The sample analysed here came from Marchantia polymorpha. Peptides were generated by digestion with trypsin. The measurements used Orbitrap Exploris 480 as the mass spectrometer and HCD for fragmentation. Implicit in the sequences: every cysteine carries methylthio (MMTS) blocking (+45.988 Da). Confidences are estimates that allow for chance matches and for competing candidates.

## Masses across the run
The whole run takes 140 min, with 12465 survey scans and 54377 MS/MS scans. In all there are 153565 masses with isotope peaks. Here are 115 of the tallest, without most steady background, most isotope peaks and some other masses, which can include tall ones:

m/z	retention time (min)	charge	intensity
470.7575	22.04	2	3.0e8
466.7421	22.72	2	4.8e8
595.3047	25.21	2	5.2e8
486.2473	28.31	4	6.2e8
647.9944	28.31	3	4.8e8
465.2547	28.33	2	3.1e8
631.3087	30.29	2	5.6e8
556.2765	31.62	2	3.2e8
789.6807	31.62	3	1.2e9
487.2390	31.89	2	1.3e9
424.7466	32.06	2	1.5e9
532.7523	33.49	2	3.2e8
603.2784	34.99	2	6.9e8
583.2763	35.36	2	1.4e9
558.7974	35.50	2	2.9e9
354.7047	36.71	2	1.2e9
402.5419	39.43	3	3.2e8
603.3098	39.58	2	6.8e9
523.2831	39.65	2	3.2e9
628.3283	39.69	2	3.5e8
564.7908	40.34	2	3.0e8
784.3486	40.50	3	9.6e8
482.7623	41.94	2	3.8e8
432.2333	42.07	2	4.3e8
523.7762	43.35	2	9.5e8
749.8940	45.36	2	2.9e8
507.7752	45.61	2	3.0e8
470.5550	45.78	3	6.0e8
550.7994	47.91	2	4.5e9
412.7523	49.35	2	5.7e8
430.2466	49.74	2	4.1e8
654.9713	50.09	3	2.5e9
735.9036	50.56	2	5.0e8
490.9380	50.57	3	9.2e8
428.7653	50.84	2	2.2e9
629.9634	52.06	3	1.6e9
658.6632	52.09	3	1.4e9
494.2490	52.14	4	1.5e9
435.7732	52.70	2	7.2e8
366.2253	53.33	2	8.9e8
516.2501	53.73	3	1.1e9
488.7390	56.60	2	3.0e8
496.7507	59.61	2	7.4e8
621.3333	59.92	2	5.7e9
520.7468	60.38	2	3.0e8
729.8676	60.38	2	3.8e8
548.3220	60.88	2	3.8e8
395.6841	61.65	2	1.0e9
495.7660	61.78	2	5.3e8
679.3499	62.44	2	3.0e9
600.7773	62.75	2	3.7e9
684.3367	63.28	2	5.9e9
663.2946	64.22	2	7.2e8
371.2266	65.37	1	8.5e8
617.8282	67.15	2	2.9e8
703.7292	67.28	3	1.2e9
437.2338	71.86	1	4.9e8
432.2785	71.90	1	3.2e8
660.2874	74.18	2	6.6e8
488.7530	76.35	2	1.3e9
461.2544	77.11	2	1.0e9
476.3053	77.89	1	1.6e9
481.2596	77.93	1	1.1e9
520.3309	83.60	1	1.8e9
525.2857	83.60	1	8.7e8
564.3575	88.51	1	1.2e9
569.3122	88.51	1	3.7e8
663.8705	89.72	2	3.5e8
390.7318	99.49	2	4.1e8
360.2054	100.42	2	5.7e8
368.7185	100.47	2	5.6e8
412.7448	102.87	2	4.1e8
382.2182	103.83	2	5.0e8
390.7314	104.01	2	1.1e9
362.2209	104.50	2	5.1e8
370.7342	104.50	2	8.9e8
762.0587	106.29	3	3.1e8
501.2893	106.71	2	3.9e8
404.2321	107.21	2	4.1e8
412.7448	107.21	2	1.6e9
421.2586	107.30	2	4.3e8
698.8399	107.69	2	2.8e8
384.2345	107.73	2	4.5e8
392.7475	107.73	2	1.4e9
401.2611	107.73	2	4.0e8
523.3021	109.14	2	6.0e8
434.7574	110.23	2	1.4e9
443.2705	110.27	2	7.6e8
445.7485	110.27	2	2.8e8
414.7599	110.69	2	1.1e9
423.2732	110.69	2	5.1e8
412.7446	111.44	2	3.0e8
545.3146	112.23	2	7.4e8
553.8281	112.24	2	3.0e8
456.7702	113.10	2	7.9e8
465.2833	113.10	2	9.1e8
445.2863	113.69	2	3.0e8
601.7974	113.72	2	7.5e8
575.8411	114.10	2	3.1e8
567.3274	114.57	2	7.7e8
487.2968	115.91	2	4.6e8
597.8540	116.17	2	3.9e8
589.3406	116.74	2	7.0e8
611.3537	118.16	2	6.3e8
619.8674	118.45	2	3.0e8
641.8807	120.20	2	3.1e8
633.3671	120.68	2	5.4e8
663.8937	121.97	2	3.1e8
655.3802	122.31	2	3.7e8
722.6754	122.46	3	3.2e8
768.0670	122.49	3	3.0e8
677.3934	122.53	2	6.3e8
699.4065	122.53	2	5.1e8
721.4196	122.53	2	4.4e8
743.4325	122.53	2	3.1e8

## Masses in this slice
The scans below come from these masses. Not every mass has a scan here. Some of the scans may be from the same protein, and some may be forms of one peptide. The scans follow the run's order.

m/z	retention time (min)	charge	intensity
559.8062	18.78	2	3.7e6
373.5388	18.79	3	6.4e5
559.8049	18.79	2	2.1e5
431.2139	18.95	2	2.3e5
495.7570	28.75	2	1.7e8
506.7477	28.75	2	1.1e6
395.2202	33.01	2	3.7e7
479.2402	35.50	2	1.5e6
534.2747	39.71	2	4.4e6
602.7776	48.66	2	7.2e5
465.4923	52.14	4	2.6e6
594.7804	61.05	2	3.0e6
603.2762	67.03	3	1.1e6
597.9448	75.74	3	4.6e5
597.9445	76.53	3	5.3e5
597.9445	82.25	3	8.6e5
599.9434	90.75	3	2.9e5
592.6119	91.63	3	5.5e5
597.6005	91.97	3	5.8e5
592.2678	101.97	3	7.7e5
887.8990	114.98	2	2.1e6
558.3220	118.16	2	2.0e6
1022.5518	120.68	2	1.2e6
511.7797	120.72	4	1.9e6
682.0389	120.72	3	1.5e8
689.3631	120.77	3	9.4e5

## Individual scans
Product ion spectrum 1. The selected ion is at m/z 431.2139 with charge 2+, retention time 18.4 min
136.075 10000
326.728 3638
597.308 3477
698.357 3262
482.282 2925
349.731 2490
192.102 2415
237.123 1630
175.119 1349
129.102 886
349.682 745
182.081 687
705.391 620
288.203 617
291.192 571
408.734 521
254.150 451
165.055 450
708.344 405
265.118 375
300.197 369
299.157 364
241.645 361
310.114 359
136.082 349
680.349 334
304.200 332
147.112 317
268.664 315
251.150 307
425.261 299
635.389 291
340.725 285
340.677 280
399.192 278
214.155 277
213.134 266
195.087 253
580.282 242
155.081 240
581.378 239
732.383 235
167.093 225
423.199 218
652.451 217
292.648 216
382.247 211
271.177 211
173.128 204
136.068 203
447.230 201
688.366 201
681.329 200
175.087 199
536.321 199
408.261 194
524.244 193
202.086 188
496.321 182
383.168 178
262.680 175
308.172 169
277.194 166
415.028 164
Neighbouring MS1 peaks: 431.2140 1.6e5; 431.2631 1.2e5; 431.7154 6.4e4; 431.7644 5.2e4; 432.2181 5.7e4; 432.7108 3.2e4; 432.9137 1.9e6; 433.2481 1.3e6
Rank 1: YTDGHLR [fair, 80%] or YTDGHIR [speculative, 15%]
Source protein: Dynamin-related protein 1E (Mp_4g10080, A0AAF6B8B5)
What each peak is for the leading candidate:
136.075	imm Y
167.093	internal-GH-CO
175.119	y1
195.087	internal-GH
237.123	a2
241.645	y4²⁺
251.150	internal-HL
265.118	b2
271.177	y2-NH3
288.203	y2
299.157	y5²⁺
308.172	internal-GHL
310.114	internal-DGH
340.677	y6-H2O²⁺
349.682	y6²⁺
423.199	internal-DGHL
425.261	y3
482.282	y4
580.282	y5-NH3
597.308	y5
680.349	y6-H2O
681.329	y6-NH3
698.357	y6

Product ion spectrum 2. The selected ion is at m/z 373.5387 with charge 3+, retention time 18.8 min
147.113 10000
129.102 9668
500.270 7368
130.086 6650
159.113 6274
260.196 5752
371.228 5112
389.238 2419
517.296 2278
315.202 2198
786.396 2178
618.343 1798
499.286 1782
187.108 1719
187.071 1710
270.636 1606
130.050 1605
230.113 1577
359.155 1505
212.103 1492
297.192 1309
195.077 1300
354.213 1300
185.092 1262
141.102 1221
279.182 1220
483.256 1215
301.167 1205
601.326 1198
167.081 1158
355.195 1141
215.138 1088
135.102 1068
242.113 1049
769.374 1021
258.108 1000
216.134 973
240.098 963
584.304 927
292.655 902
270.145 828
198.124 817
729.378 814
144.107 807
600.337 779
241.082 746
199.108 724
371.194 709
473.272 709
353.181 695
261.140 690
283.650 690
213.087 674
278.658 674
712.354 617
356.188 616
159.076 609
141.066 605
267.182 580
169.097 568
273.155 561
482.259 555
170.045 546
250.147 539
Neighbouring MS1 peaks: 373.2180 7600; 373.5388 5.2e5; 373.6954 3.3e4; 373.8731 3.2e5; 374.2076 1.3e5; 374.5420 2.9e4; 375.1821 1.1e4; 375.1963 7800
Rank 1: KSVGETQELK [firm, 99%]
Source protein: Dynamin-related protein 1E (Mp_4g10080, A0AAF6B8B5)
What each peak is:
129.102	y1-H2O
130.086	y1-NH3
147.113	y1
159.076	internal-GE-CO
159.113	internal-SV-CO
169.097	internal-SV-H2O
187.071	internal-GE
187.108	internal-SV
198.124	b2-H2O
199.108	b2-NH3
212.103	internal-TQ-H2O
216.134	b2
230.113	internal-TQ
240.098	internal-QE-H2O
250.147	y4-H2O²⁺
258.108	internal-QE
260.196	y2
292.655	b6-H2O²⁺
297.192	b3-H2O
315.202	b3
353.181	internal-QEL-H2O
354.213	b4-H2O
355.195	b4-NH3
359.155	internal-ETQ
371.194	internal-QEL
371.228	y3-H2O
389.238	y3
483.256	b5-H2O
499.286	y4-H2O
500.270	y4-NH3
517.296	y4
584.304	b6-H2O
600.337	y5-H2O
618.343	y5
712.354	b7-H2O
729.378	y6-H2O
786.396	y7-H2O

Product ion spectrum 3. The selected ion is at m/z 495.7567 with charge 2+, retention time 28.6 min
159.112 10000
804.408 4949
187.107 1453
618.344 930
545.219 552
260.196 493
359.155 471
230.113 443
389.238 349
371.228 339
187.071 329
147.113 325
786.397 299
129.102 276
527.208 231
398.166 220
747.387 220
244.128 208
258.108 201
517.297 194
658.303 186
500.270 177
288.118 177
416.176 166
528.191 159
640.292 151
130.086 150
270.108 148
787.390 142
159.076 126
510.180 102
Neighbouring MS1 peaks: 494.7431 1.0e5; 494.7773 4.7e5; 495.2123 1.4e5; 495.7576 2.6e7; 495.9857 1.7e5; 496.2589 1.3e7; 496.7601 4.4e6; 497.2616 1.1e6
Relative to scan 2, this peptide measures about 128.10 Da lighter. Recurring here: scan 2's y1, y2, y3, y4 and y5. Shifted by that mass: that scan's b3 to 187.107 (b2 here).
Rank 1: SVGETQELK [firm, 99%]
Source protein: Dynamin-related protein 1E (Mp_4g10080, A0AAF6B8B5)
What each peak is:
129.102	y1-H2O
130.086	y1-NH3
147.113	y1
159.076	internal-GE-CO
159.112	a2
187.071	internal-GE
187.107	b2
230.113	internal-TQ
244.128	b3
258.108	internal-QE
260.196	y2
270.108	internal-GET-H2O
288.118	internal-GET
359.155	internal-ETQ
371.228	y3-H2O
389.238	y3
416.176	internal-GETQ
500.270	y4-NH3
517.297	y4
618.344	y5
747.387	y6
786.397	y7-H2O
804.408	y7

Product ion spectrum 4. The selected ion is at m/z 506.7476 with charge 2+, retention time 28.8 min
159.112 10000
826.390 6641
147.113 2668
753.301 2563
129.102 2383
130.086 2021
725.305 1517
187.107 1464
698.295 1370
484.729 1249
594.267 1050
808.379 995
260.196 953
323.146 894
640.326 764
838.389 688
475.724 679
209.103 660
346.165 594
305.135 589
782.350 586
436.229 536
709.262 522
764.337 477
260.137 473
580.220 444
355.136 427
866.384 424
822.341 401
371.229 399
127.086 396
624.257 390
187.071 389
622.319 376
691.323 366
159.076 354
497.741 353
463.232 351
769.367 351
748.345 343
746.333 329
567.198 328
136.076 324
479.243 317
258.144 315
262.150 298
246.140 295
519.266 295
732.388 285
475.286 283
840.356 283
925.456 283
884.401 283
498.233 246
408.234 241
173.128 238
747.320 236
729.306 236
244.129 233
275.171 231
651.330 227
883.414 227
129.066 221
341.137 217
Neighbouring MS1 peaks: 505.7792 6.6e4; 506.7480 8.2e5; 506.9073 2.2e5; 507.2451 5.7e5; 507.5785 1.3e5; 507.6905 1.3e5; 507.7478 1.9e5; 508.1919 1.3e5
Against scan 3, the neutral mass is about 21.98 Da heavier. The peaks in common include that scan's b2, b3, y1 and y2. Shifted by that mass: scan 3's y6 to 769.367, y7 to 826.390.
Rank 1: SVGETQELK and a sodium ion in place of a proton (+21.982 Da), position not fixed by the fragments [good, 90%]
Source protein: Dynamin-related protein 1E (Mp_4g10080, A0AAF6B8B5)
What each peak is:
129.102	y1-H2O
130.086	y1-NH3
147.113	y1
159.112	a2
187.107	b2
244.129	b3
260.196	y2
371.229	y3-H2O
463.232	y8²⁺
497.741	p-H2O²⁺
498.233	p-NH3²⁺
624.257	b6
725.305	a7
753.301	b7
769.367	y6
808.379	y7-H2O
826.390	y7
838.389	a8
866.384	b8
925.456	y8

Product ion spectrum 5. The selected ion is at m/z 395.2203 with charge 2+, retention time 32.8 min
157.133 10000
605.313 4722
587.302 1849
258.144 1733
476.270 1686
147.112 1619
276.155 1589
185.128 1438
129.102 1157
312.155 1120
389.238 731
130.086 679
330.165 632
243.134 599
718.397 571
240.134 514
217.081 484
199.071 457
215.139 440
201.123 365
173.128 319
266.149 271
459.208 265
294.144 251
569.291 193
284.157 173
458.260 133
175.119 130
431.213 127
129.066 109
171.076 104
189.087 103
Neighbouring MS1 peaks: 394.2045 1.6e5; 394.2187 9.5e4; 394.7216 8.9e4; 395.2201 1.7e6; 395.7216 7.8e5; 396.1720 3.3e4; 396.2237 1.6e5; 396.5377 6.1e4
Rank 1: AIESLEK [firm, 99%]
Source protein: Dynamin-related protein 1E (Mp_4g10080, A0AAF6B8B5)
What each peak is:
129.102	y1-H2O
130.086	y1-NH3
147.112	y1
157.133	a2
173.128	internal-SL-CO
185.128	b2
189.087	internal-ES-CO
199.071	internal-ES-H2O
201.123	internal-SL
215.139	internal-IE-CO
217.081	internal-ES
243.134	internal-IE
258.144	y2-H2O
276.155	y2
312.155	internal-IES-H2O
330.165	internal-IES
389.238	y3
458.260	y4-H2O
459.208	internal-ESLE
476.270	y4
587.302	y5-H2O
605.313	y5
718.397	y6

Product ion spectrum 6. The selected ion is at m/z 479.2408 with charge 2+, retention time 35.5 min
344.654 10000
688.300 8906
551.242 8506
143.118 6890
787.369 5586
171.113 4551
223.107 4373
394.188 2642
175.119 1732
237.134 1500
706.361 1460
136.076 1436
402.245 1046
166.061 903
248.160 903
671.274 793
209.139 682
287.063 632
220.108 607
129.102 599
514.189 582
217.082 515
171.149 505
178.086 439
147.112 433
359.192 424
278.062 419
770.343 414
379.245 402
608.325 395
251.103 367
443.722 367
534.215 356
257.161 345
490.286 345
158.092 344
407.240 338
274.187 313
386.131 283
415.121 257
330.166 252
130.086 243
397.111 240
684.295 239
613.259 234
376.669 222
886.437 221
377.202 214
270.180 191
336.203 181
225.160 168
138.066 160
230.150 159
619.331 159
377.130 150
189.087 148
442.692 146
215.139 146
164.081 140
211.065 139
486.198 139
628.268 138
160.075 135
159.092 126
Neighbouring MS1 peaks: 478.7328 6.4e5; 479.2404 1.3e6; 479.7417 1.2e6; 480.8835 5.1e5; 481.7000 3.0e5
Rank 1: AVVHCQVR [firm, 99%]
Source protein: Dynamin-related protein 1E (Mp_4g10080, A0AAF6B8B5)
What each peak is:
143.118	a2
158.092	y1-NH3
171.113	b2
175.119	y1
209.139	internal-VH-CO
237.134	internal-VH
257.161	y2-NH3
270.180	b3
274.187	y2
278.062	internal-CQ
287.063	internal-HC
336.203	internal-VVH
344.654	y5²⁺
377.130	internal-CQV
379.245	a4
386.131	internal-VHC
394.188	y6²⁺
402.245	y3
407.240	b4
415.121	internal-HCQ
443.722	y7²⁺
514.189	internal-VHCQ
534.215	y4-NH3
551.242	y4
671.274	y5-NH3
684.295	b6
688.300	y5
770.343	y6-NH3
787.369	y6
886.437	y7

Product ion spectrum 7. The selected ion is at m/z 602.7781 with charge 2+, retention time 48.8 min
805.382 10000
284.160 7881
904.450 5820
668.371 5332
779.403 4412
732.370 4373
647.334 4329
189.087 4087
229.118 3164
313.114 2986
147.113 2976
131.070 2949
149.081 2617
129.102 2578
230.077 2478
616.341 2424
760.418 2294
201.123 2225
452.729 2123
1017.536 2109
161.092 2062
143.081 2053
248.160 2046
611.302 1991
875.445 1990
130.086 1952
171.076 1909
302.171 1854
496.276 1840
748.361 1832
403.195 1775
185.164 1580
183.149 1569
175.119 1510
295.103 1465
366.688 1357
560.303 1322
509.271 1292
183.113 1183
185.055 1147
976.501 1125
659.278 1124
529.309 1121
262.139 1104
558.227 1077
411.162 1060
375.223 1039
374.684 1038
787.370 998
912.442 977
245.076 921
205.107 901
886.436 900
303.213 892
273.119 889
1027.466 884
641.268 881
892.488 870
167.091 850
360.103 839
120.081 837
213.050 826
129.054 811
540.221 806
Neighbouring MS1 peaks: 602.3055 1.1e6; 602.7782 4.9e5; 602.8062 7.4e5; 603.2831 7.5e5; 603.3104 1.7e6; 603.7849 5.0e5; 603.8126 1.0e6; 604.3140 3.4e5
Rank 1: LDEDPALM(+15.99)ER [tentative, 60%] or none of these [tentative, 40%]
Source protein: Dynamin-related protein 1E (Mp_4g10080, A0AAF6B8B5), if the peptide is right
What each peak is:
175.119	y1
201.123	a2
229.118	b2
366.688	y6²⁺
668.371	y6-CH4SO
732.370	y6
912.442	y8-CH4SO
1027.466	y9-CH4SO

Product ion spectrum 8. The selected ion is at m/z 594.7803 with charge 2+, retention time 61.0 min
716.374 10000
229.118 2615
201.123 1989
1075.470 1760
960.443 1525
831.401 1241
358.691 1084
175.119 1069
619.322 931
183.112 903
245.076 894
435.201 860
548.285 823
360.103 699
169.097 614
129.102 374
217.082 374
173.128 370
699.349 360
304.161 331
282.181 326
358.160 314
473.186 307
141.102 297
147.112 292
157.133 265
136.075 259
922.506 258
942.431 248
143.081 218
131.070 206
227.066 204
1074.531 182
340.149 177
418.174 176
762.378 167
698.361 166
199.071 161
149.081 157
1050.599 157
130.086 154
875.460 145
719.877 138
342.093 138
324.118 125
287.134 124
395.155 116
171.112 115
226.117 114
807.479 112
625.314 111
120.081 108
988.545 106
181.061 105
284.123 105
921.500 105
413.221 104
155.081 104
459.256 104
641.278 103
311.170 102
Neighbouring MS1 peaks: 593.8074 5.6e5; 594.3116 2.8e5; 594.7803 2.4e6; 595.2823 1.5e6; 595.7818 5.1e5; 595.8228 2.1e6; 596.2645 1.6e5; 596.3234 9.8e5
Rank 1: LDEDPALMER [firm, 99%]
Source protein: Dynamin-related protein 1E (Mp_4g10080, A0AAF6B8B5)
What each peak is:
141.102	internal-PA-CO
169.097	internal-PA
175.119	y1
201.123	a2
217.082	internal-DE-CO
227.066	internal-DE-H2O
229.118	b2
245.076	internal-DE
282.181	internal-PAL
284.123	internal-DPA
287.134	y2-NH3
304.161	y2
340.149	b3-H2O
342.093	internal-DED-H2O
358.160	b3
358.691	y6²⁺
360.103	internal-DED
413.221	internal-PALM
418.174	y3-NH3
435.201	y3
473.186	b4
548.285	y4
619.322	y5
641.278	b6
698.361	y6-H2O
699.349	y6-NH3
716.374	y6
831.401	y7
942.431	y8-H2O
960.443	y8
1075.470	y9

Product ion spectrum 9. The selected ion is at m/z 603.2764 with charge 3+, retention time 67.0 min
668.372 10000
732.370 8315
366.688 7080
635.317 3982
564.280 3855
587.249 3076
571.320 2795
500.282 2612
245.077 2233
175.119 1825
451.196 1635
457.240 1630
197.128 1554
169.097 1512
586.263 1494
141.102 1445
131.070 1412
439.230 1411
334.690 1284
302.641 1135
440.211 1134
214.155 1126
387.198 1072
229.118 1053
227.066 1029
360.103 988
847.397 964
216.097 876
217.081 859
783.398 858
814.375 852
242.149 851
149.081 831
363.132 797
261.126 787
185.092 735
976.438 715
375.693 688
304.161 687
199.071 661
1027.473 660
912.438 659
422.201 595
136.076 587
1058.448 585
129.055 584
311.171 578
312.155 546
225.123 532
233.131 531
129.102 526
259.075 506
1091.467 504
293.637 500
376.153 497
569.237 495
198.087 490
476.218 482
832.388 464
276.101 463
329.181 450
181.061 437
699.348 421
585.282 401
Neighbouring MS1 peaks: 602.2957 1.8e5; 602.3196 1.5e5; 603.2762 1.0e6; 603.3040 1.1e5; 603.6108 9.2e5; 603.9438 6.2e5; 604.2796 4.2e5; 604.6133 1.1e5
Rank 1: QLSQM(+15.99)LDEDPALM(+15.99)ER [firm, 99%]
Source protein: Dynamin-related protein 1E (Mp_4g10080, A0AAF6B8B5)
What each peak is:
141.102	internal-PA-CO
169.097	internal-PA
175.119	y1
198.087	internal-SQ-H2O
214.155	a2
216.097	internal-SQ
217.081	internal-DE-CO
225.123	b2-NH3
227.066	internal-DE-H2O
229.118	internal-LD
233.131	internal-M(+15.99)L-CO
242.149	b2
245.077	internal-DE
261.126	internal-M(+15.99)L
276.101	internal-QM(+15.99)
304.161	y2
311.171	b3-H2O
312.155	b3-NH3
329.181	b3
334.690	y6-CH4SO²⁺
360.103	internal-DED
363.132	internal-SQM(+15.99)
366.688	y6²⁺
376.153	internal-M(+15.99)LD
387.198	y3-CH4SO
439.230	b4-H2O
440.211	b4-NH3
451.196	y3
457.240	b4
476.218	internal-LSQM(+15.99)
500.282	y4-CH4SO
564.280	y4
571.320	y5-CH4SO
586.263	b5-H2O
587.249	b5-NH3
635.317	y5
668.372	y6-CH4SO
699.348	b6-H2O
732.370	y6
783.398	y7-CH4SO
814.375	b7-H2O
832.388	b7
847.397	y7
912.438	y8-CH4SO
976.438	y8
1027.473	y9-CH4SO
1058.448	b9-H2O
1091.467	y9

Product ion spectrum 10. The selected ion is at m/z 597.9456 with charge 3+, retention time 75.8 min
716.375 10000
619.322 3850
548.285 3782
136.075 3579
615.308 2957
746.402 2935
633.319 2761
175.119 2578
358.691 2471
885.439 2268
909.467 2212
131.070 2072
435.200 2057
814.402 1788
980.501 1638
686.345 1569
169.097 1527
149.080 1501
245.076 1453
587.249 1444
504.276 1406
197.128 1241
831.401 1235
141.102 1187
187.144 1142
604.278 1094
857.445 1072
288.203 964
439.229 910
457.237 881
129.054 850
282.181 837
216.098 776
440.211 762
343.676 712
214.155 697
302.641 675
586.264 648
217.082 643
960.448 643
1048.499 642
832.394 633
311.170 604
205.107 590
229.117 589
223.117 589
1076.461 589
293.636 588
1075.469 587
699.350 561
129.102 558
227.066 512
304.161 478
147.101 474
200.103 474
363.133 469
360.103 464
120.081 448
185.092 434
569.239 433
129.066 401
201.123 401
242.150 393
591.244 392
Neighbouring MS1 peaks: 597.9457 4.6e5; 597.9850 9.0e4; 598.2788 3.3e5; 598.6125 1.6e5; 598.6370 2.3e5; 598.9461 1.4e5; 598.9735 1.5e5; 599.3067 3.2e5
Compared with scan 9, the neutral mass is about 15.99 Da lighter. Recurring here: that scan's b2, b4, b7, y1 and y2. Shifted by that mass, divided by the ion's charge: scan 9's y3 to 435.200, y4 to 548.285, y5 to 619.322, y6 to 716.375, y6²⁺ to 358.691.
Rank 1: QLSQM(+15.99)LDEDPALMER [firm, 99%]
Source protein: Dynamin-related protein 1E (Mp_4g10080, A0AAF6B8B5)
What each peak is:
141.102	internal-PA-CO
169.097	internal-PA
175.119	y1
201.123	internal-LS
214.155	a2
216.098	internal-SQ
217.082	internal-DE-CO
227.066	internal-DE-H2O
229.117	internal-LD
242.150	b2
245.076	internal-DE
282.181	internal-PAL
304.161	y2
311.170	b3-H2O
358.691	y6²⁺
360.103	internal-DED
363.133	internal-SQM(+15.99)
435.200	y3
439.229	b4-H2O
440.211	b4-NH3
457.237	b4
548.285	y4
586.264	b5-H2O
587.249	b5-NH3
604.278	b5
619.322	y5
699.350	b6-H2O
716.375	y6
831.401	y7
832.394	b7
960.448	y8
1075.469	y9
1076.461	b9
Another precursor seems to contribute: RVETEAQAYLESEIR [z=3] - y2 288.203, y4 504.276, b5 615.308, y5 633.319, b6 686.345, y6 746.402, b7 814.402, b8 885.439, y7 909.467, y8 980.501, b9 1048.499

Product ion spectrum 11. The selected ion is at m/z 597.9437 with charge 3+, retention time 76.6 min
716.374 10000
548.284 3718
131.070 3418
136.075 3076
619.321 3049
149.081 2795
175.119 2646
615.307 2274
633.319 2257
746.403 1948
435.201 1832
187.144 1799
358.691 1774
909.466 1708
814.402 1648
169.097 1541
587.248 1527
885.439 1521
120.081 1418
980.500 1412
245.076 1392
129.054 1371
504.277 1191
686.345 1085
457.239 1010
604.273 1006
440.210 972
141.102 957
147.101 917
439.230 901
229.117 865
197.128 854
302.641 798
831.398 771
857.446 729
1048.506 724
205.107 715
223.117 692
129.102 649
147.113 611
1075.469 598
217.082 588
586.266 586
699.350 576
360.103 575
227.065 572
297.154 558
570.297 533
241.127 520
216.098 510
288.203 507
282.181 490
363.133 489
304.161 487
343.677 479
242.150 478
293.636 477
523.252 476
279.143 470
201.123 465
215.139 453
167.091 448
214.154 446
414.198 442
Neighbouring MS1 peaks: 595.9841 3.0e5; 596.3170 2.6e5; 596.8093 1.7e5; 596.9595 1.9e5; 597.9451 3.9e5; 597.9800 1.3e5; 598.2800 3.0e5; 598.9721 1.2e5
Same precursor as scan 10. The peaks in common include scan 10's y2, y3, y4, y5, y6, y6²⁺, y7 and y9.
Rank 1: QLSQM(+15.99)LDEDPALMER [firm, 99%]
Source protein: Dynamin-related protein 1E (Mp_4g10080, A0AAF6B8B5)
What each peak is:
175.119	y1
214.154	a2
242.150	b2
282.181	internal-PAL
304.161	y2
358.691	y6²⁺
360.103	internal-DED
363.133	internal-SQM(+15.99)
435.201	y3
439.230	b4-H2O
440.210	b4-NH3
457.239	b4
548.284	y4
586.266	b5-H2O
587.248	b5-NH3
604.273	b5
619.321	y5
699.350	b6-H2O
716.374	y6
831.398	y7
1075.469	y9

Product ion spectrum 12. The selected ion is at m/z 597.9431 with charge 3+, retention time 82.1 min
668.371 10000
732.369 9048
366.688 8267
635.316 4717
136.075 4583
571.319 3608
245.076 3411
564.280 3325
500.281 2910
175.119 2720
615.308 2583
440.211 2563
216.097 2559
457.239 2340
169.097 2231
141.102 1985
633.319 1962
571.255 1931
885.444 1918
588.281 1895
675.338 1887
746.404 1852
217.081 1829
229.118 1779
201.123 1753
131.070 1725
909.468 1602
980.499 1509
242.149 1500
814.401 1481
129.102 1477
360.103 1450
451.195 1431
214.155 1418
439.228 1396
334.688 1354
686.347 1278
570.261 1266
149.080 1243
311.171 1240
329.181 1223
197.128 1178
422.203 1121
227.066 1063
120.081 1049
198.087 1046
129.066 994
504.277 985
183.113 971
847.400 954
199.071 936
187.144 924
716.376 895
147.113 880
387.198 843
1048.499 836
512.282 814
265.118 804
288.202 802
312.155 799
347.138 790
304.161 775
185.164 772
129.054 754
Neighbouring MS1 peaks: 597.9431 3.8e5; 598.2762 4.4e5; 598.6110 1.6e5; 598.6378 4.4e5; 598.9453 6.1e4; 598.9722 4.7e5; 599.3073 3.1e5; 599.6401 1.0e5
The same precursor as scan 11, but 6 min later. A modification may sit on another residue here, which would move the fragments between the two sites. Shared peaks include scan 11's b2, b4, y1 and y2.
Rank 1: QLSQMLDEDPALM(+15.99)ER [firm, 99%]
Source protein: Dynamin-related protein 1E (Mp_4g10080, A0AAF6B8B5)
What each peak is:
175.119	y1
214.155	a2
242.149	b2
304.161	y2
311.171	b3-H2O
312.155	b3-NH3
329.181	b3
334.688	y6-CH4SO²⁺
347.138	internal-SQM
360.103	internal-DED
366.688	y6²⁺
387.198	y3-CH4SO
439.228	b4-H2O
440.211	b4-NH3
451.195	y3
457.239	b4
500.281	y4-CH4SO
564.280	y4
571.255	b5-NH3
571.319	y5-CH4SO
588.281	b5
635.316	y5
668.371	y6-CH4SO
732.369	y6
847.400	y7
Another precursor seems to contribute: RVETEAQAYLESEIR [z=3] - y2 288.202, y4 504.277, b5 615.308, y5 633.319, b6 686.347, y6 746.404, b7 814.401, b8 885.444, y7 909.468, y8 980.499, b9 1048.499

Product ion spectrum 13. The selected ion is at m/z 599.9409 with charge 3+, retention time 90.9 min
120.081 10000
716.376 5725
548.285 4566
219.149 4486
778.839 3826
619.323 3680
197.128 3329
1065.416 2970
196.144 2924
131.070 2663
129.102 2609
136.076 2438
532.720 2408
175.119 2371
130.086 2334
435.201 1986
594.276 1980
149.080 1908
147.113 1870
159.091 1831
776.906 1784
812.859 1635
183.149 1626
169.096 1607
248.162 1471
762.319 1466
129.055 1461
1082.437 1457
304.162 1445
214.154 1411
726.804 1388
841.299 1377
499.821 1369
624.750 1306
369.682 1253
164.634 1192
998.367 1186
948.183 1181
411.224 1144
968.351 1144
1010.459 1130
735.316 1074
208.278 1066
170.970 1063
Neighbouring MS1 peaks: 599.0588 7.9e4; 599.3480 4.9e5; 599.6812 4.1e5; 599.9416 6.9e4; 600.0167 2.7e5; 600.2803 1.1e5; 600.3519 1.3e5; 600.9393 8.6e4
Compared with scan 10, the neutral mass is about 5.99 Da heavier. Shared peaks include scan 10's y1, y2, y3, y4, y5 and y6. Shifted by that mass: that scan's b9 to 1082.437.
Rank 1: QLSQMLDEDPALMER with a sodium ion in place of a proton (+21.982 Da); the site is not settled [good, 90%]
Source protein: Dynamin-related protein 1E (Mp_4g10080, A0AAF6B8B5)
What each peak is:
175.119	y1
214.154	a2
304.162	y2
435.201	y3
548.285	y4
619.323	y5
716.376	y6
726.804	y12-NH3²⁺
735.316	y12²⁺
778.839	y13²⁺
1065.416	b9-NH3
1082.437	b9

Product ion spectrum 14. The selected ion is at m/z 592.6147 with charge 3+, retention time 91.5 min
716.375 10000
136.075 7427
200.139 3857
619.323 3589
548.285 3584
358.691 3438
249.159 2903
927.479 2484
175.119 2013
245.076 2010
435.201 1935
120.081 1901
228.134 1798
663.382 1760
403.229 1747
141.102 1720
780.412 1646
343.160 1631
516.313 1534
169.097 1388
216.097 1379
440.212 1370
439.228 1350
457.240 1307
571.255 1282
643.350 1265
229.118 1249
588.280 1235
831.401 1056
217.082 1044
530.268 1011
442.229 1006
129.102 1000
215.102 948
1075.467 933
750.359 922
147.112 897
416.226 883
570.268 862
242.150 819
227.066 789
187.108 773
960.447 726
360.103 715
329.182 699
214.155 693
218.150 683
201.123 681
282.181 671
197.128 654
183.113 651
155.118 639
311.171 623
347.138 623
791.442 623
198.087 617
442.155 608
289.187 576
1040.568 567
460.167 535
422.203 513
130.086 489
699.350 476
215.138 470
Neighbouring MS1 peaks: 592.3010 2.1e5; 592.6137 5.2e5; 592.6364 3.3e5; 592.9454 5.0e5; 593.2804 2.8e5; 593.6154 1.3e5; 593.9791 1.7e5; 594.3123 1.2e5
Relative to scan 12, this peptide measures about 15.99 Da lighter. The peaks in common include scan 12's b2, b3, b4, b5 and y1. Moved by the same mass, divided by the ion's charge: scan 12's y3 to 435.201, y4 to 548.285, y5 to 619.323, y6 to 716.375, y6²⁺ to 358.691.
Rank 1: QLSQMLDEDPALMER [firm, 99%]
Source protein: Dynamin-related protein 1E (Mp_4g10080, A0AAF6B8B5)
What each peak is:
141.102	internal-PA-CO
169.097	internal-PA
175.119	y1
183.113	internal-LS-H2O
198.087	internal-SQ-H2O
201.123	internal-LS
214.155	a2
216.097	internal-SQ
217.082	internal-DE-CO
227.066	internal-DE-H2O
229.118	internal-LD
242.150	b2
245.076	internal-DE
282.181	internal-PAL
311.171	b3-H2O
329.182	b3
347.138	internal-SQM
358.691	y6²⁺
360.103	internal-DED
435.201	y3
439.228	b4-H2O
440.212	b4-NH3
457.240	b4
548.285	y4
570.268	b5-H2O
571.255	b5-NH3
588.280	b5
619.323	y5
699.350	y6-NH3
716.375	y6
831.401	y7
960.447	y8
1075.467	y9

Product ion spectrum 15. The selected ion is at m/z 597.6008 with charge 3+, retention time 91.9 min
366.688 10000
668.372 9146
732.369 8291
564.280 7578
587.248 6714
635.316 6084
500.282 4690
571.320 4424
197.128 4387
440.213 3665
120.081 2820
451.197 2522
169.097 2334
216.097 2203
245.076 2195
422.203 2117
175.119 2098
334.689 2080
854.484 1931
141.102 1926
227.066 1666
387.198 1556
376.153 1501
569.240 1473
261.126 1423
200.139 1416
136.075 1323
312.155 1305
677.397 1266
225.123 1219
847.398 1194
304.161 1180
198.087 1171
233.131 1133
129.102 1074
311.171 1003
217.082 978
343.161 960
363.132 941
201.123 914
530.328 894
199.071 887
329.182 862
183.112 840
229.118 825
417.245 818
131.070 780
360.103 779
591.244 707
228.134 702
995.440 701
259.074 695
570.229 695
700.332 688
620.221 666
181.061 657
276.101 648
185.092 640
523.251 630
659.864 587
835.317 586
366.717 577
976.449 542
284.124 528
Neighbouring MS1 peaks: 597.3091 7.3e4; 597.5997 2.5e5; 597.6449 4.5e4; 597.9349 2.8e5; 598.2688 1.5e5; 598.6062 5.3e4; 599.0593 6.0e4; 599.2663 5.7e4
Compared with scan 12, this peptide measures about 1.03 Da lighter. Shared peaks include that scan's y1, y2, y3, y4, y5, y6, y6²⁺ and y7. Moved by the same mass: scan 12's b5 to 587.248.
Rank 1: (-17.03)-QLSQM(+15.99)LDEDPALM(+15.99)ER [firm, 99%]
Source protein: Dynamin-related protein 1E (Mp_4g10080, A0AAF6B8B5)
What each peak is:
141.102	internal-PA-CO
169.097	internal-PA
175.119	y1
183.112	internal-LS-H2O
197.128	a2
198.087	internal-SQ-H2O
201.123	internal-LS
216.097	internal-SQ
217.082	internal-DE-CO
225.123	b2
227.066	internal-DE-H2O
229.118	internal-LD
233.131	internal-M(+15.99)L-CO
245.076	internal-DE
261.126	internal-M(+15.99)L
276.101	internal-QM(+15.99)
284.124	internal-DPA
304.161	y2
311.171	internal-LSQ-H2O
312.155	b3
329.182	internal-LSQ
334.689	y6-CH4SO²⁺
360.103	internal-DED
363.132	internal-SQM(+15.99)
366.688	y6²⁺
376.153	internal-M(+15.99)LD
387.198	y3-CH4SO
422.203	b4-H2O
440.213	b4
451.197	y3
500.282	y4-CH4SO
523.251	b5-CH4SO
564.280	y4
569.240	b5-H2O
571.320	y5-CH4SO
587.248	b5
635.316	y5
668.372	y6-CH4SO
700.332	b6
732.369	y6
847.398	y7

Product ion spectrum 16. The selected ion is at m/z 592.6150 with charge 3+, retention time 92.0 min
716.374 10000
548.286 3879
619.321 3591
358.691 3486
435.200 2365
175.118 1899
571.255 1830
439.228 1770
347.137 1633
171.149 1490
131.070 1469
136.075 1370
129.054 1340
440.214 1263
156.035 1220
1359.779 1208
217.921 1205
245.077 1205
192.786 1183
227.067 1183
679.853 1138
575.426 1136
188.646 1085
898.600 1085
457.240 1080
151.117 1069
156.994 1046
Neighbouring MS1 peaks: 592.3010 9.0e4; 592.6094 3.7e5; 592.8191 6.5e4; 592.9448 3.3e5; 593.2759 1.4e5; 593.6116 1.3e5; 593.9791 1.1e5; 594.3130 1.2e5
The same precursor as scan 14 and at about the same time. Shared peaks include scan 14's b4, y1, y3, y4, y5, y6 and y6²⁺.
Rank 1: QLSQMLDEDPALMER [good, 90%]
Source protein: Dynamin-related protein 1E (Mp_4g10080, A0AAF6B8B5)
What each peak is:
175.118	y1
227.067	internal-DE-H2O
245.077	internal-DE
347.137	internal-SQM
358.691	y6²⁺
435.200	y3
439.228	b4-H2O
440.214	b4-NH3
457.240	b4
548.286	y4
571.255	b5-NH3
619.321	y5
716.374	y6

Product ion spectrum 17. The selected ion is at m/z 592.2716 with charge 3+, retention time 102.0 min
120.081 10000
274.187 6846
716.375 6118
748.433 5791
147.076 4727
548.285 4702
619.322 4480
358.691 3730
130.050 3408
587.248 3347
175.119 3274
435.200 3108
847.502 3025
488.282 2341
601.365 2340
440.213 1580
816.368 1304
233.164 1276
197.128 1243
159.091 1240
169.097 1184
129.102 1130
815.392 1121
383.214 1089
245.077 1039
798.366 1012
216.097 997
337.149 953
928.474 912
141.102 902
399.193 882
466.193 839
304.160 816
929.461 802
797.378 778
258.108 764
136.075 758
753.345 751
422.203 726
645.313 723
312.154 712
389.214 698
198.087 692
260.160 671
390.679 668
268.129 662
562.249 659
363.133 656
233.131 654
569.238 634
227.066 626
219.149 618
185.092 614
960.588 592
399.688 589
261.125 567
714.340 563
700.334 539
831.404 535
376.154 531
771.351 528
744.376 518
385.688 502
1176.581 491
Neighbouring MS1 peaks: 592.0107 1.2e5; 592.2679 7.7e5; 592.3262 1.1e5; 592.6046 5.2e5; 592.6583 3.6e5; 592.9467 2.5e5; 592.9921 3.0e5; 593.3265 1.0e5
Compared with scan 15, this peptide measures about 15.99 Da lighter. Shared peaks include scan 15's b3, b4, b5, b6, y1 and y2. Shifted by that mass, divided by the ion's charge: scan 15's y3 to 435.200, y4 to 548.285, y5 to 619.322, y6 to 716.375, y6²⁺ to 358.691.
Rank 1: (-17.03)-QLSQM(+15.99)LDEDPALMER [firm, 99%]
Source protein: Dynamin-related protein 1E (Mp_4g10080, A0AAF6B8B5)
What each peak is:
175.119	y1
197.128	a2
304.160	y2
312.154	b3
358.691	y6²⁺
363.133	internal-SQM(+15.99)
376.154	internal-M(+15.99)LD
422.203	b4-H2O
435.200	y3
440.213	b4
548.285	y4
569.238	b5-H2O
587.248	b5
619.322	y5
700.334	b6
716.375	y6
831.404	y7

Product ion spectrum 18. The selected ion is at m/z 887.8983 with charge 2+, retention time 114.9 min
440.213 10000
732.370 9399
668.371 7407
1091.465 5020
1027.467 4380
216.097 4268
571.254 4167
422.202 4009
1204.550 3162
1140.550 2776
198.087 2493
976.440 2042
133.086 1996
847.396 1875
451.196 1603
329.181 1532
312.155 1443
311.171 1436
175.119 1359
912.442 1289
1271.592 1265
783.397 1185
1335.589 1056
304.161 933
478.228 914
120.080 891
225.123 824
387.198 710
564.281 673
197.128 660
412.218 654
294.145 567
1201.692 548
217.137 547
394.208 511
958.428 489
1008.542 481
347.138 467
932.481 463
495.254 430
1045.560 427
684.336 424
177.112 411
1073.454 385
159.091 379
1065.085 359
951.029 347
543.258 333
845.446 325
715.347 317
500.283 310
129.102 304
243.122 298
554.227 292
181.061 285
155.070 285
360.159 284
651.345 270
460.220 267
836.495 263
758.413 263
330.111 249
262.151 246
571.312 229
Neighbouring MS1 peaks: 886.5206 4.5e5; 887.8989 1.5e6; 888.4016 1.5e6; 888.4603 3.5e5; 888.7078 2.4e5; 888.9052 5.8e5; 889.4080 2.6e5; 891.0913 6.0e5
Same neutral mass as scan 17, in a different charge state, but 13 min later. A modification may sit on another residue here, which would move the fragments between the two sites. Shared peaks include scan 17's b3, b4, y1 and y2.
Rank 1: (-17.03)-QLSQMLDEDPALM(+15.99)ER [firm, 99%]
Source protein: Dynamin-related protein 1E (Mp_4g10080, A0AAF6B8B5)
What each peak is:
175.119	y1
197.128	a2
198.087	internal-SQ-H2O
216.097	internal-SQ
225.123	b2
294.145	b3-H2O
304.161	y2
311.171	internal-LSQ-H2O
312.155	b3
329.181	internal-LSQ
347.138	internal-SQM
360.159	internal-MLD
387.198	y3-CH4SO
412.218	a4
422.202	b4-H2O
440.213	b4
451.196	y3
460.220	internal-LSQM
500.283	y4-CH4SO
543.258	a5
554.227	b5-NH3
564.281	y4
571.254	b5
668.371	y6-CH4SO
684.336	b6
715.347	y6-NH3
732.370	y6
783.397	y7-CH4SO
847.396	y7
912.442	y8-CH4SO
958.428	y8-H2O
976.440	y8
1027.467	y9-CH4SO
1073.454	y9-H2O
1091.465	y9
1140.550	y10-CH4SO
1204.550	y10
1271.592	y11-CH4SO
1335.589	y11

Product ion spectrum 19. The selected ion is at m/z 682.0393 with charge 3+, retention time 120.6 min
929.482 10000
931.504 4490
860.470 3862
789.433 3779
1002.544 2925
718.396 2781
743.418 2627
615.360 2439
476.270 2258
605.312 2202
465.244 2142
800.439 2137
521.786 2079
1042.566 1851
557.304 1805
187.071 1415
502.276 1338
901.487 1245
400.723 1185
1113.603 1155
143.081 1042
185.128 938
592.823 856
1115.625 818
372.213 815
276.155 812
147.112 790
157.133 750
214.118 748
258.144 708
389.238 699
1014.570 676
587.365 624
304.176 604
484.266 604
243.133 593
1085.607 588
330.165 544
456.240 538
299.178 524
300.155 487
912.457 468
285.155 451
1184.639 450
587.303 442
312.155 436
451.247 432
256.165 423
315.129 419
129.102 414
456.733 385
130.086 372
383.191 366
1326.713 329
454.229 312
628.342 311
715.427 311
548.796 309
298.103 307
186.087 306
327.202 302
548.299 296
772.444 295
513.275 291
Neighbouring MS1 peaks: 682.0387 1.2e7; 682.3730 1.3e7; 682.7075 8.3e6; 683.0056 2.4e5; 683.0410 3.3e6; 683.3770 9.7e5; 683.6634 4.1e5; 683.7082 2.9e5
Compared with scan 5, this peptide measures about 1254.67 Da heavier. Recurring here: scan 5's y1, y2, y3, y4, y5 and y6.
Rank 1: RFPTLQGELAAAAIESLEK [firm, 99%]
Source protein: Dynamin-related protein 1E (Mp_4g10080, A0AAF6B8B5)
What each peak is:
129.102	y1-H2O
130.086	y1-NH3
143.081	internal-AA
147.112	y1
157.133	internal-LA-CO
185.128	internal-LA
186.087	internal-QG
187.071	internal-GE
214.118	internal-AAA
243.133	internal-EL
256.165	internal-LAA
258.144	y2-H2O
276.155	y2
285.155	internal-AAAA
299.178	b5-H2O²⁺
300.155	internal-GEL
304.176	b2
312.155	internal-IES-H2O
315.129	internal-QGE
327.202	internal-LAAA
330.165	internal-IES
372.213	b6²⁺
389.238	y3
400.723	b7²⁺
456.240	b8-H2O²⁺
456.733	b8-NH3²⁺
465.244	b8²⁺
476.270	y4
484.266	b4-H2O
502.276	b4
513.275	b9-NH3²⁺
521.786	b9²⁺
548.299	b10-H2O²⁺
548.796	b10-NH3²⁺
557.304	b10²⁺
587.303	y5-H2O
587.365	a5
592.823	b11²⁺
605.312	y5
615.360	b5
628.342	b12²⁺
715.427	a6
718.396	y6
743.418	b6
772.444	a7
789.433	y7
800.439	b7
860.470	y8
901.487	a8
912.457	b8-NH3
929.482	b8
931.504	y9
1002.544	y10
1014.570	a9
1042.566	b9
1085.607	a10
1113.603	b10
1115.625	y11
1184.639	b11
1326.713	b13

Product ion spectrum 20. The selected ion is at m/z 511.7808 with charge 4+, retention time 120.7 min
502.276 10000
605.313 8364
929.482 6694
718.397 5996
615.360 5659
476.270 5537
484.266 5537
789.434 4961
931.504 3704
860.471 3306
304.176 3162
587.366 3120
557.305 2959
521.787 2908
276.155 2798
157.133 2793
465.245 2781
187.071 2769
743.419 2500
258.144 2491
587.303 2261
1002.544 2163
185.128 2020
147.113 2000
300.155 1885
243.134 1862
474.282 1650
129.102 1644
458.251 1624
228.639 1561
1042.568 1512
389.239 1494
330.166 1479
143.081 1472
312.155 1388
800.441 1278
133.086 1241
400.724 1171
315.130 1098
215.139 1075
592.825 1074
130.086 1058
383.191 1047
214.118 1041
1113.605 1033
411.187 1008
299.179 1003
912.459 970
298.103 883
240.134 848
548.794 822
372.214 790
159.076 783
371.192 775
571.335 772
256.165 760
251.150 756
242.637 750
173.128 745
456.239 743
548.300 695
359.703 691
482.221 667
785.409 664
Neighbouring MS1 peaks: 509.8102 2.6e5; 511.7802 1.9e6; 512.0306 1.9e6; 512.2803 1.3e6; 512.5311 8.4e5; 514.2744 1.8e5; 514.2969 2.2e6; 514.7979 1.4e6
The same neutral mass as scan 19, in a different charge state and at about the same time. The peaks in common include that scan's y3, y4, y5, y6, y7, y8, y9 and y10.
Rank 1: RFPTLQGELAAAAIESLEK [firm, 99%]
Source protein: Dynamin-related protein 1E (Mp_4g10080, A0AAF6B8B5)
What each peak is:
129.102	y1-H2O
130.086	y1-NH3
143.081	internal-AA
147.113	y1
157.133	internal-LA-CO
159.076	internal-GE-CO
185.128	internal-LA
187.071	internal-GE
214.118	internal-AAA
215.139	internal-TL
242.637	b4-H2O²⁺
243.134	internal-EL
256.165	internal-LAA
258.144	y2-H2O
276.155	y2
299.179	b5-H2O²⁺
300.155	internal-GEL
304.176	b2
312.155	internal-IES-H2O
315.130	internal-QGE
330.166	internal-IES
359.703	y6²⁺
371.192	internal-GELA
372.214	b6²⁺
389.239	y3
400.724	b7²⁺
456.239	b8-H2O²⁺
465.245	b8²⁺
474.282	a4
476.270	y4
484.266	b4-H2O
502.276	b4
521.787	b9²⁺
548.300	b10-H2O²⁺
548.794	b10-NH3²⁺
557.305	b10²⁺
587.303	y5-H2O
587.366	a5
592.825	b11²⁺
605.313	y5
615.360	b5
718.397	y6
743.419	b6
789.434	y7
800.441	b7
860.471	y8
912.459	b8-NH3
929.482	b8
931.504	y9
1002.544	y10
1042.568	b9
1113.605	b10

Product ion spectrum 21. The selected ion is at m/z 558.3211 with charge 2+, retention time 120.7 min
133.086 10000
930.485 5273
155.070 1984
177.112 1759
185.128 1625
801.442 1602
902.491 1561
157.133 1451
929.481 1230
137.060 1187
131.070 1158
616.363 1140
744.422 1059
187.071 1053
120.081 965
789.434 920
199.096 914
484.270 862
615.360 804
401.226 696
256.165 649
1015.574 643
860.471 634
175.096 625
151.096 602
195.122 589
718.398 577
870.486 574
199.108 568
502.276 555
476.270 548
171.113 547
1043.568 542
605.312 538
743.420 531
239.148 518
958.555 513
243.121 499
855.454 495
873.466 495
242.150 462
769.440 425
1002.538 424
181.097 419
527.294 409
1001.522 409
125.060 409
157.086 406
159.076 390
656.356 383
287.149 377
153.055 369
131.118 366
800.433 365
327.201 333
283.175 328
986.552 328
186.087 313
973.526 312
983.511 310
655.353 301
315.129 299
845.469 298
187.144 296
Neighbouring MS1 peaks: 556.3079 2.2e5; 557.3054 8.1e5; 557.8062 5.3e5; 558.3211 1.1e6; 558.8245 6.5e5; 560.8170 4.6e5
Relative to scan 5, the neutral mass is about 326.20 Da heavier. Recurring here: scan 5's y4, y5 and y6.
Rank 1: LAAAAIESLEK [good, 85%] or none of these [speculative, 15%]
Source protein: Dynamin-related protein 1E (Mp_4g10080, A0AAF6B8B5)
What each peak is:
157.133	a2
185.128	b2
256.165	b3
327.201	b4
476.270	y4
605.312	y5
718.398	y6
789.434	y7
860.471	y8
1002.538	y10

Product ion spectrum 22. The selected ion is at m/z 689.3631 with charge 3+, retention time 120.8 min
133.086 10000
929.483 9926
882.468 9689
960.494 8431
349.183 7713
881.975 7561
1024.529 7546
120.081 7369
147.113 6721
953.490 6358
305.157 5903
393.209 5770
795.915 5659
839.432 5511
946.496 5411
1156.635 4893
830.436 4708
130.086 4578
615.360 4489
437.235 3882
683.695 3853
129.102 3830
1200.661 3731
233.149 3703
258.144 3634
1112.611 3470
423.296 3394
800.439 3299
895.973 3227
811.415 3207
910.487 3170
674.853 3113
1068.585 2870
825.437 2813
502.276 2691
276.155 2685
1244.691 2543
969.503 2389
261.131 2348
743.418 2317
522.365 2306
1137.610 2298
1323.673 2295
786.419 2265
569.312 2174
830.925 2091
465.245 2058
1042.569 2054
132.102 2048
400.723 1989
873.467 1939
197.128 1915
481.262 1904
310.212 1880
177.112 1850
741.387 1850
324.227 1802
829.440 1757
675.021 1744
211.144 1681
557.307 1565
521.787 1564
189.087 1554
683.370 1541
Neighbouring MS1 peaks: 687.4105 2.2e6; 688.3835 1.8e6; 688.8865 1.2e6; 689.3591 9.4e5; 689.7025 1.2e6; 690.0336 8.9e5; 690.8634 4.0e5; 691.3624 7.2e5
Relative to scan 19, the neutral mass is about 21.97 Da heavier. Recurring here: that scan's b7²⁺, b8, b8²⁺, b9, b9²⁺, b10²⁺, y1 and y2. Shifted by that mass: scan 19's y7 to 811.415, y9 to 953.490, y10 to 1024.529, y11 to 1137.610.
Rank 1: RFPTLQGELAAAAIESLEK plus a sodium ion in place of a proton (+21.982 Da), site not determined [good, 90%]
Source protein: Dynamin-related protein 1E (Mp_4g10080, A0AAF6B8B5)
What each peak is:
120.081	imm F
129.102	y1-H2O
130.086	y1-NH3
147.113	y1
258.144	y2-H2O
276.155	y2
400.723	b7²⁺
465.245	b8²⁺
502.276	b4
521.787	b9²⁺
557.307	b10²⁺
569.312	y11²⁺
615.360	b5
683.370	p-H2O³⁺
683.695	p-NH3³⁺
743.418	b6
795.915	b15²⁺
800.439	b7
811.415	y7
830.925	b16-NH3²⁺
839.432	b16²⁺
895.973	b17²⁺
929.483	b8
946.496	y18-H2O²⁺
953.490	y9
960.494	b18²⁺
1024.529	y10
1042.569	b9
1137.610	y11
1323.673	y13

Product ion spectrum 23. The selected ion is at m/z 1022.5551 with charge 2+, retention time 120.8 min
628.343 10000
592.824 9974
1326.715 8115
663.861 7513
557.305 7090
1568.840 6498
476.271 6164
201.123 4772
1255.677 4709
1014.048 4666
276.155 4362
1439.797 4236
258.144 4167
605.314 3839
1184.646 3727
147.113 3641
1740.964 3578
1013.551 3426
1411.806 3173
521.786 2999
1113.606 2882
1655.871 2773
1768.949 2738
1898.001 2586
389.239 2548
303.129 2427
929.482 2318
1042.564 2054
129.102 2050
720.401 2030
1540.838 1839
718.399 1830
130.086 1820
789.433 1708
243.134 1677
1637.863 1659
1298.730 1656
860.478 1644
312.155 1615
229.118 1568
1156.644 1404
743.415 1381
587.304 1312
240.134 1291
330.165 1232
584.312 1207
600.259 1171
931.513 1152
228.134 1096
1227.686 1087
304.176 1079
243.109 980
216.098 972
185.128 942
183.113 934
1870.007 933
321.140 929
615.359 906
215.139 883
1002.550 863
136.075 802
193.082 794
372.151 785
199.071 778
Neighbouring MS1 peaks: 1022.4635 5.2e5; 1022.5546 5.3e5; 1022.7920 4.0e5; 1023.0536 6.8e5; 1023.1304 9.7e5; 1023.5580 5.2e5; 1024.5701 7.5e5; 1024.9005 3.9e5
Same neutral mass as scan 19, in a different charge state and at about the same time. Shared peaks include scan 19's y3, y4, y5, y6, y7, y8, y9 and y10.
Rank 1: RFPTLQGELAAAAIESLEK [firm, 99%]
Source protein: Dynamin-related protein 1E (Mp_4g10080, A0AAF6B8B5)
What each peak is:
129.102	y1-H2O
130.086	y1-NH3
147.113	y1
183.113	internal-SL-H2O
185.128	internal-LA
201.123	internal-SL
215.139	internal-TL
243.134	internal-EL
258.144	y2-H2O
276.155	y2
304.176	b2
312.155	internal-IES-H2O
330.165	internal-IES
389.239	y3
476.271	y4
521.786	b9²⁺
557.305	b10²⁺
584.312	b11-NH3²⁺
587.304	y5-H2O
592.824	b11²⁺
605.314	y5
615.359	b5
628.343	b12²⁺
663.861	b13²⁺
718.399	y6
720.401	b14²⁺
743.415	b6
789.433	y7
860.478	y8
929.482	b8
931.513	y9
1002.550	y10
1013.551	p-H2O²⁺
1014.048	p-NH3²⁺
1042.564	b9
1113.606	b10
1156.644	a11
1184.646	b11
1227.686	a12
1255.677	b12
1326.715	b13
1411.806	a14
1439.797	b14
1540.838	a15
1568.840	b15
1637.863	b16-H2O
1655.871	b16
1740.964	a17
1768.949	b17
1870.007	y18-H2O
1898.001	b18

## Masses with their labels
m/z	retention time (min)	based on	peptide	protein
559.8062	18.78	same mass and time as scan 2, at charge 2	KSVGETQELK	Dynamin-related protein 1E (A0AAF6B8B5)
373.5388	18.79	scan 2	KSVGETQELK	Dynamin-related protein 1E (A0AAF6B8B5)
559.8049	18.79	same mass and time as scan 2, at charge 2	KSVGETQELK	Dynamin-related protein 1E (A0AAF6B8B5)
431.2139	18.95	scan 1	YTDGHLR (I or L uncertain)	Dynamin-related protein 1E (A0AAF6B8B5)
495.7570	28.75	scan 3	SVGETQELK	Dynamin-related protein 1E (A0AAF6B8B5)
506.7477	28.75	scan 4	SVGETQELK plus a sodium ion in place of a proton (+21.982 Da), site not determined	Dynamin-related protein 1E (A0AAF6B8B5)
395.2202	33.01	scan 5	AIESLEK	Dynamin-related protein 1E (A0AAF6B8B5)
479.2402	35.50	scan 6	AVVHCQVR	Dynamin-related protein 1E (A0AAF6B8B5)
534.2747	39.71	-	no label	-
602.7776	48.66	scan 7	LDEDPALM(+15.99)ER (uncertain)	Dynamin-related protein 1E (A0AAF6B8B5), if the peptide is right
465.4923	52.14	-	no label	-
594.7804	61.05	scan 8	LDEDPALMER	Dynamin-related protein 1E (A0AAF6B8B5)
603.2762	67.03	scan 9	QLSQM(+15.99)LDEDPALM(+15.99)ER	Dynamin-related protein 1E (A0AAF6B8B5)
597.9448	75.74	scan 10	QLSQM(+15.99)LDEDPALMER	Dynamin-related protein 1E (A0AAF6B8B5)
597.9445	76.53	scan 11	QLSQM(+15.99)LDEDPALMER	Dynamin-related protein 1E (A0AAF6B8B5)
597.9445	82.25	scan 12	QLSQMLDEDPALM(+15.99)ER	Dynamin-related protein 1E (A0AAF6B8B5)
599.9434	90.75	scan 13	QLSQMLDEDPALMER plus a sodium ion in place of a proton (+21.982 Da), site not determined	Dynamin-related protein 1E (A0AAF6B8B5)
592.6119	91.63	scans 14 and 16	QLSQMLDEDPALMER	Dynamin-related protein 1E (A0AAF6B8B5)
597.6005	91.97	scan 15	(-17.03)-QLSQM(+15.99)LDEDPALM(+15.99)ER	Dynamin-related protein 1E (A0AAF6B8B5)
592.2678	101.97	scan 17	(-17.03)-QLSQM(+15.99)LDEDPALMER	Dynamin-related protein 1E (A0AAF6B8B5)
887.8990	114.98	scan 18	(-17.03)-QLSQMLDEDPALM(+15.99)ER	Dynamin-related protein 1E (A0AAF6B8B5)
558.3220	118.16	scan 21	LAAAAIESLEK	Dynamin-related protein 1E (A0AAF6B8B5)
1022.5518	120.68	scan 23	RFPTLQGELAAAAIESLEK	Dynamin-related protein 1E (A0AAF6B8B5)
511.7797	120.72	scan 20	RFPTLQGELAAAAIESLEK	Dynamin-related protein 1E (A0AAF6B8B5)
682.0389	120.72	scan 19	RFPTLQGELAAAAIESLEK	Dynamin-related protein 1E (A0AAF6B8B5)
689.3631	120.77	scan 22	RFPTLQGELAAAAIESLEK plus a sodium ion in place of a proton (+21.982 Da), site not determined	Dynamin-related protein 1E (A0AAF6B8B5)

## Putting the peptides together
- Scans 1, 2, 3, 4, 5, 6, 8, 9, 10, 11, 12, 13, 14, 15, 16, 17, 18, 19, 20, 21, 22 and 23: 9 peptides of Dynamin-related protein 1E (Mp_4g10080, A0AAF6B8B5). These scans cover residues 438-466, 512-518, 542-549 and 570-584 of its 646 residues. Scan 7 may belong here too.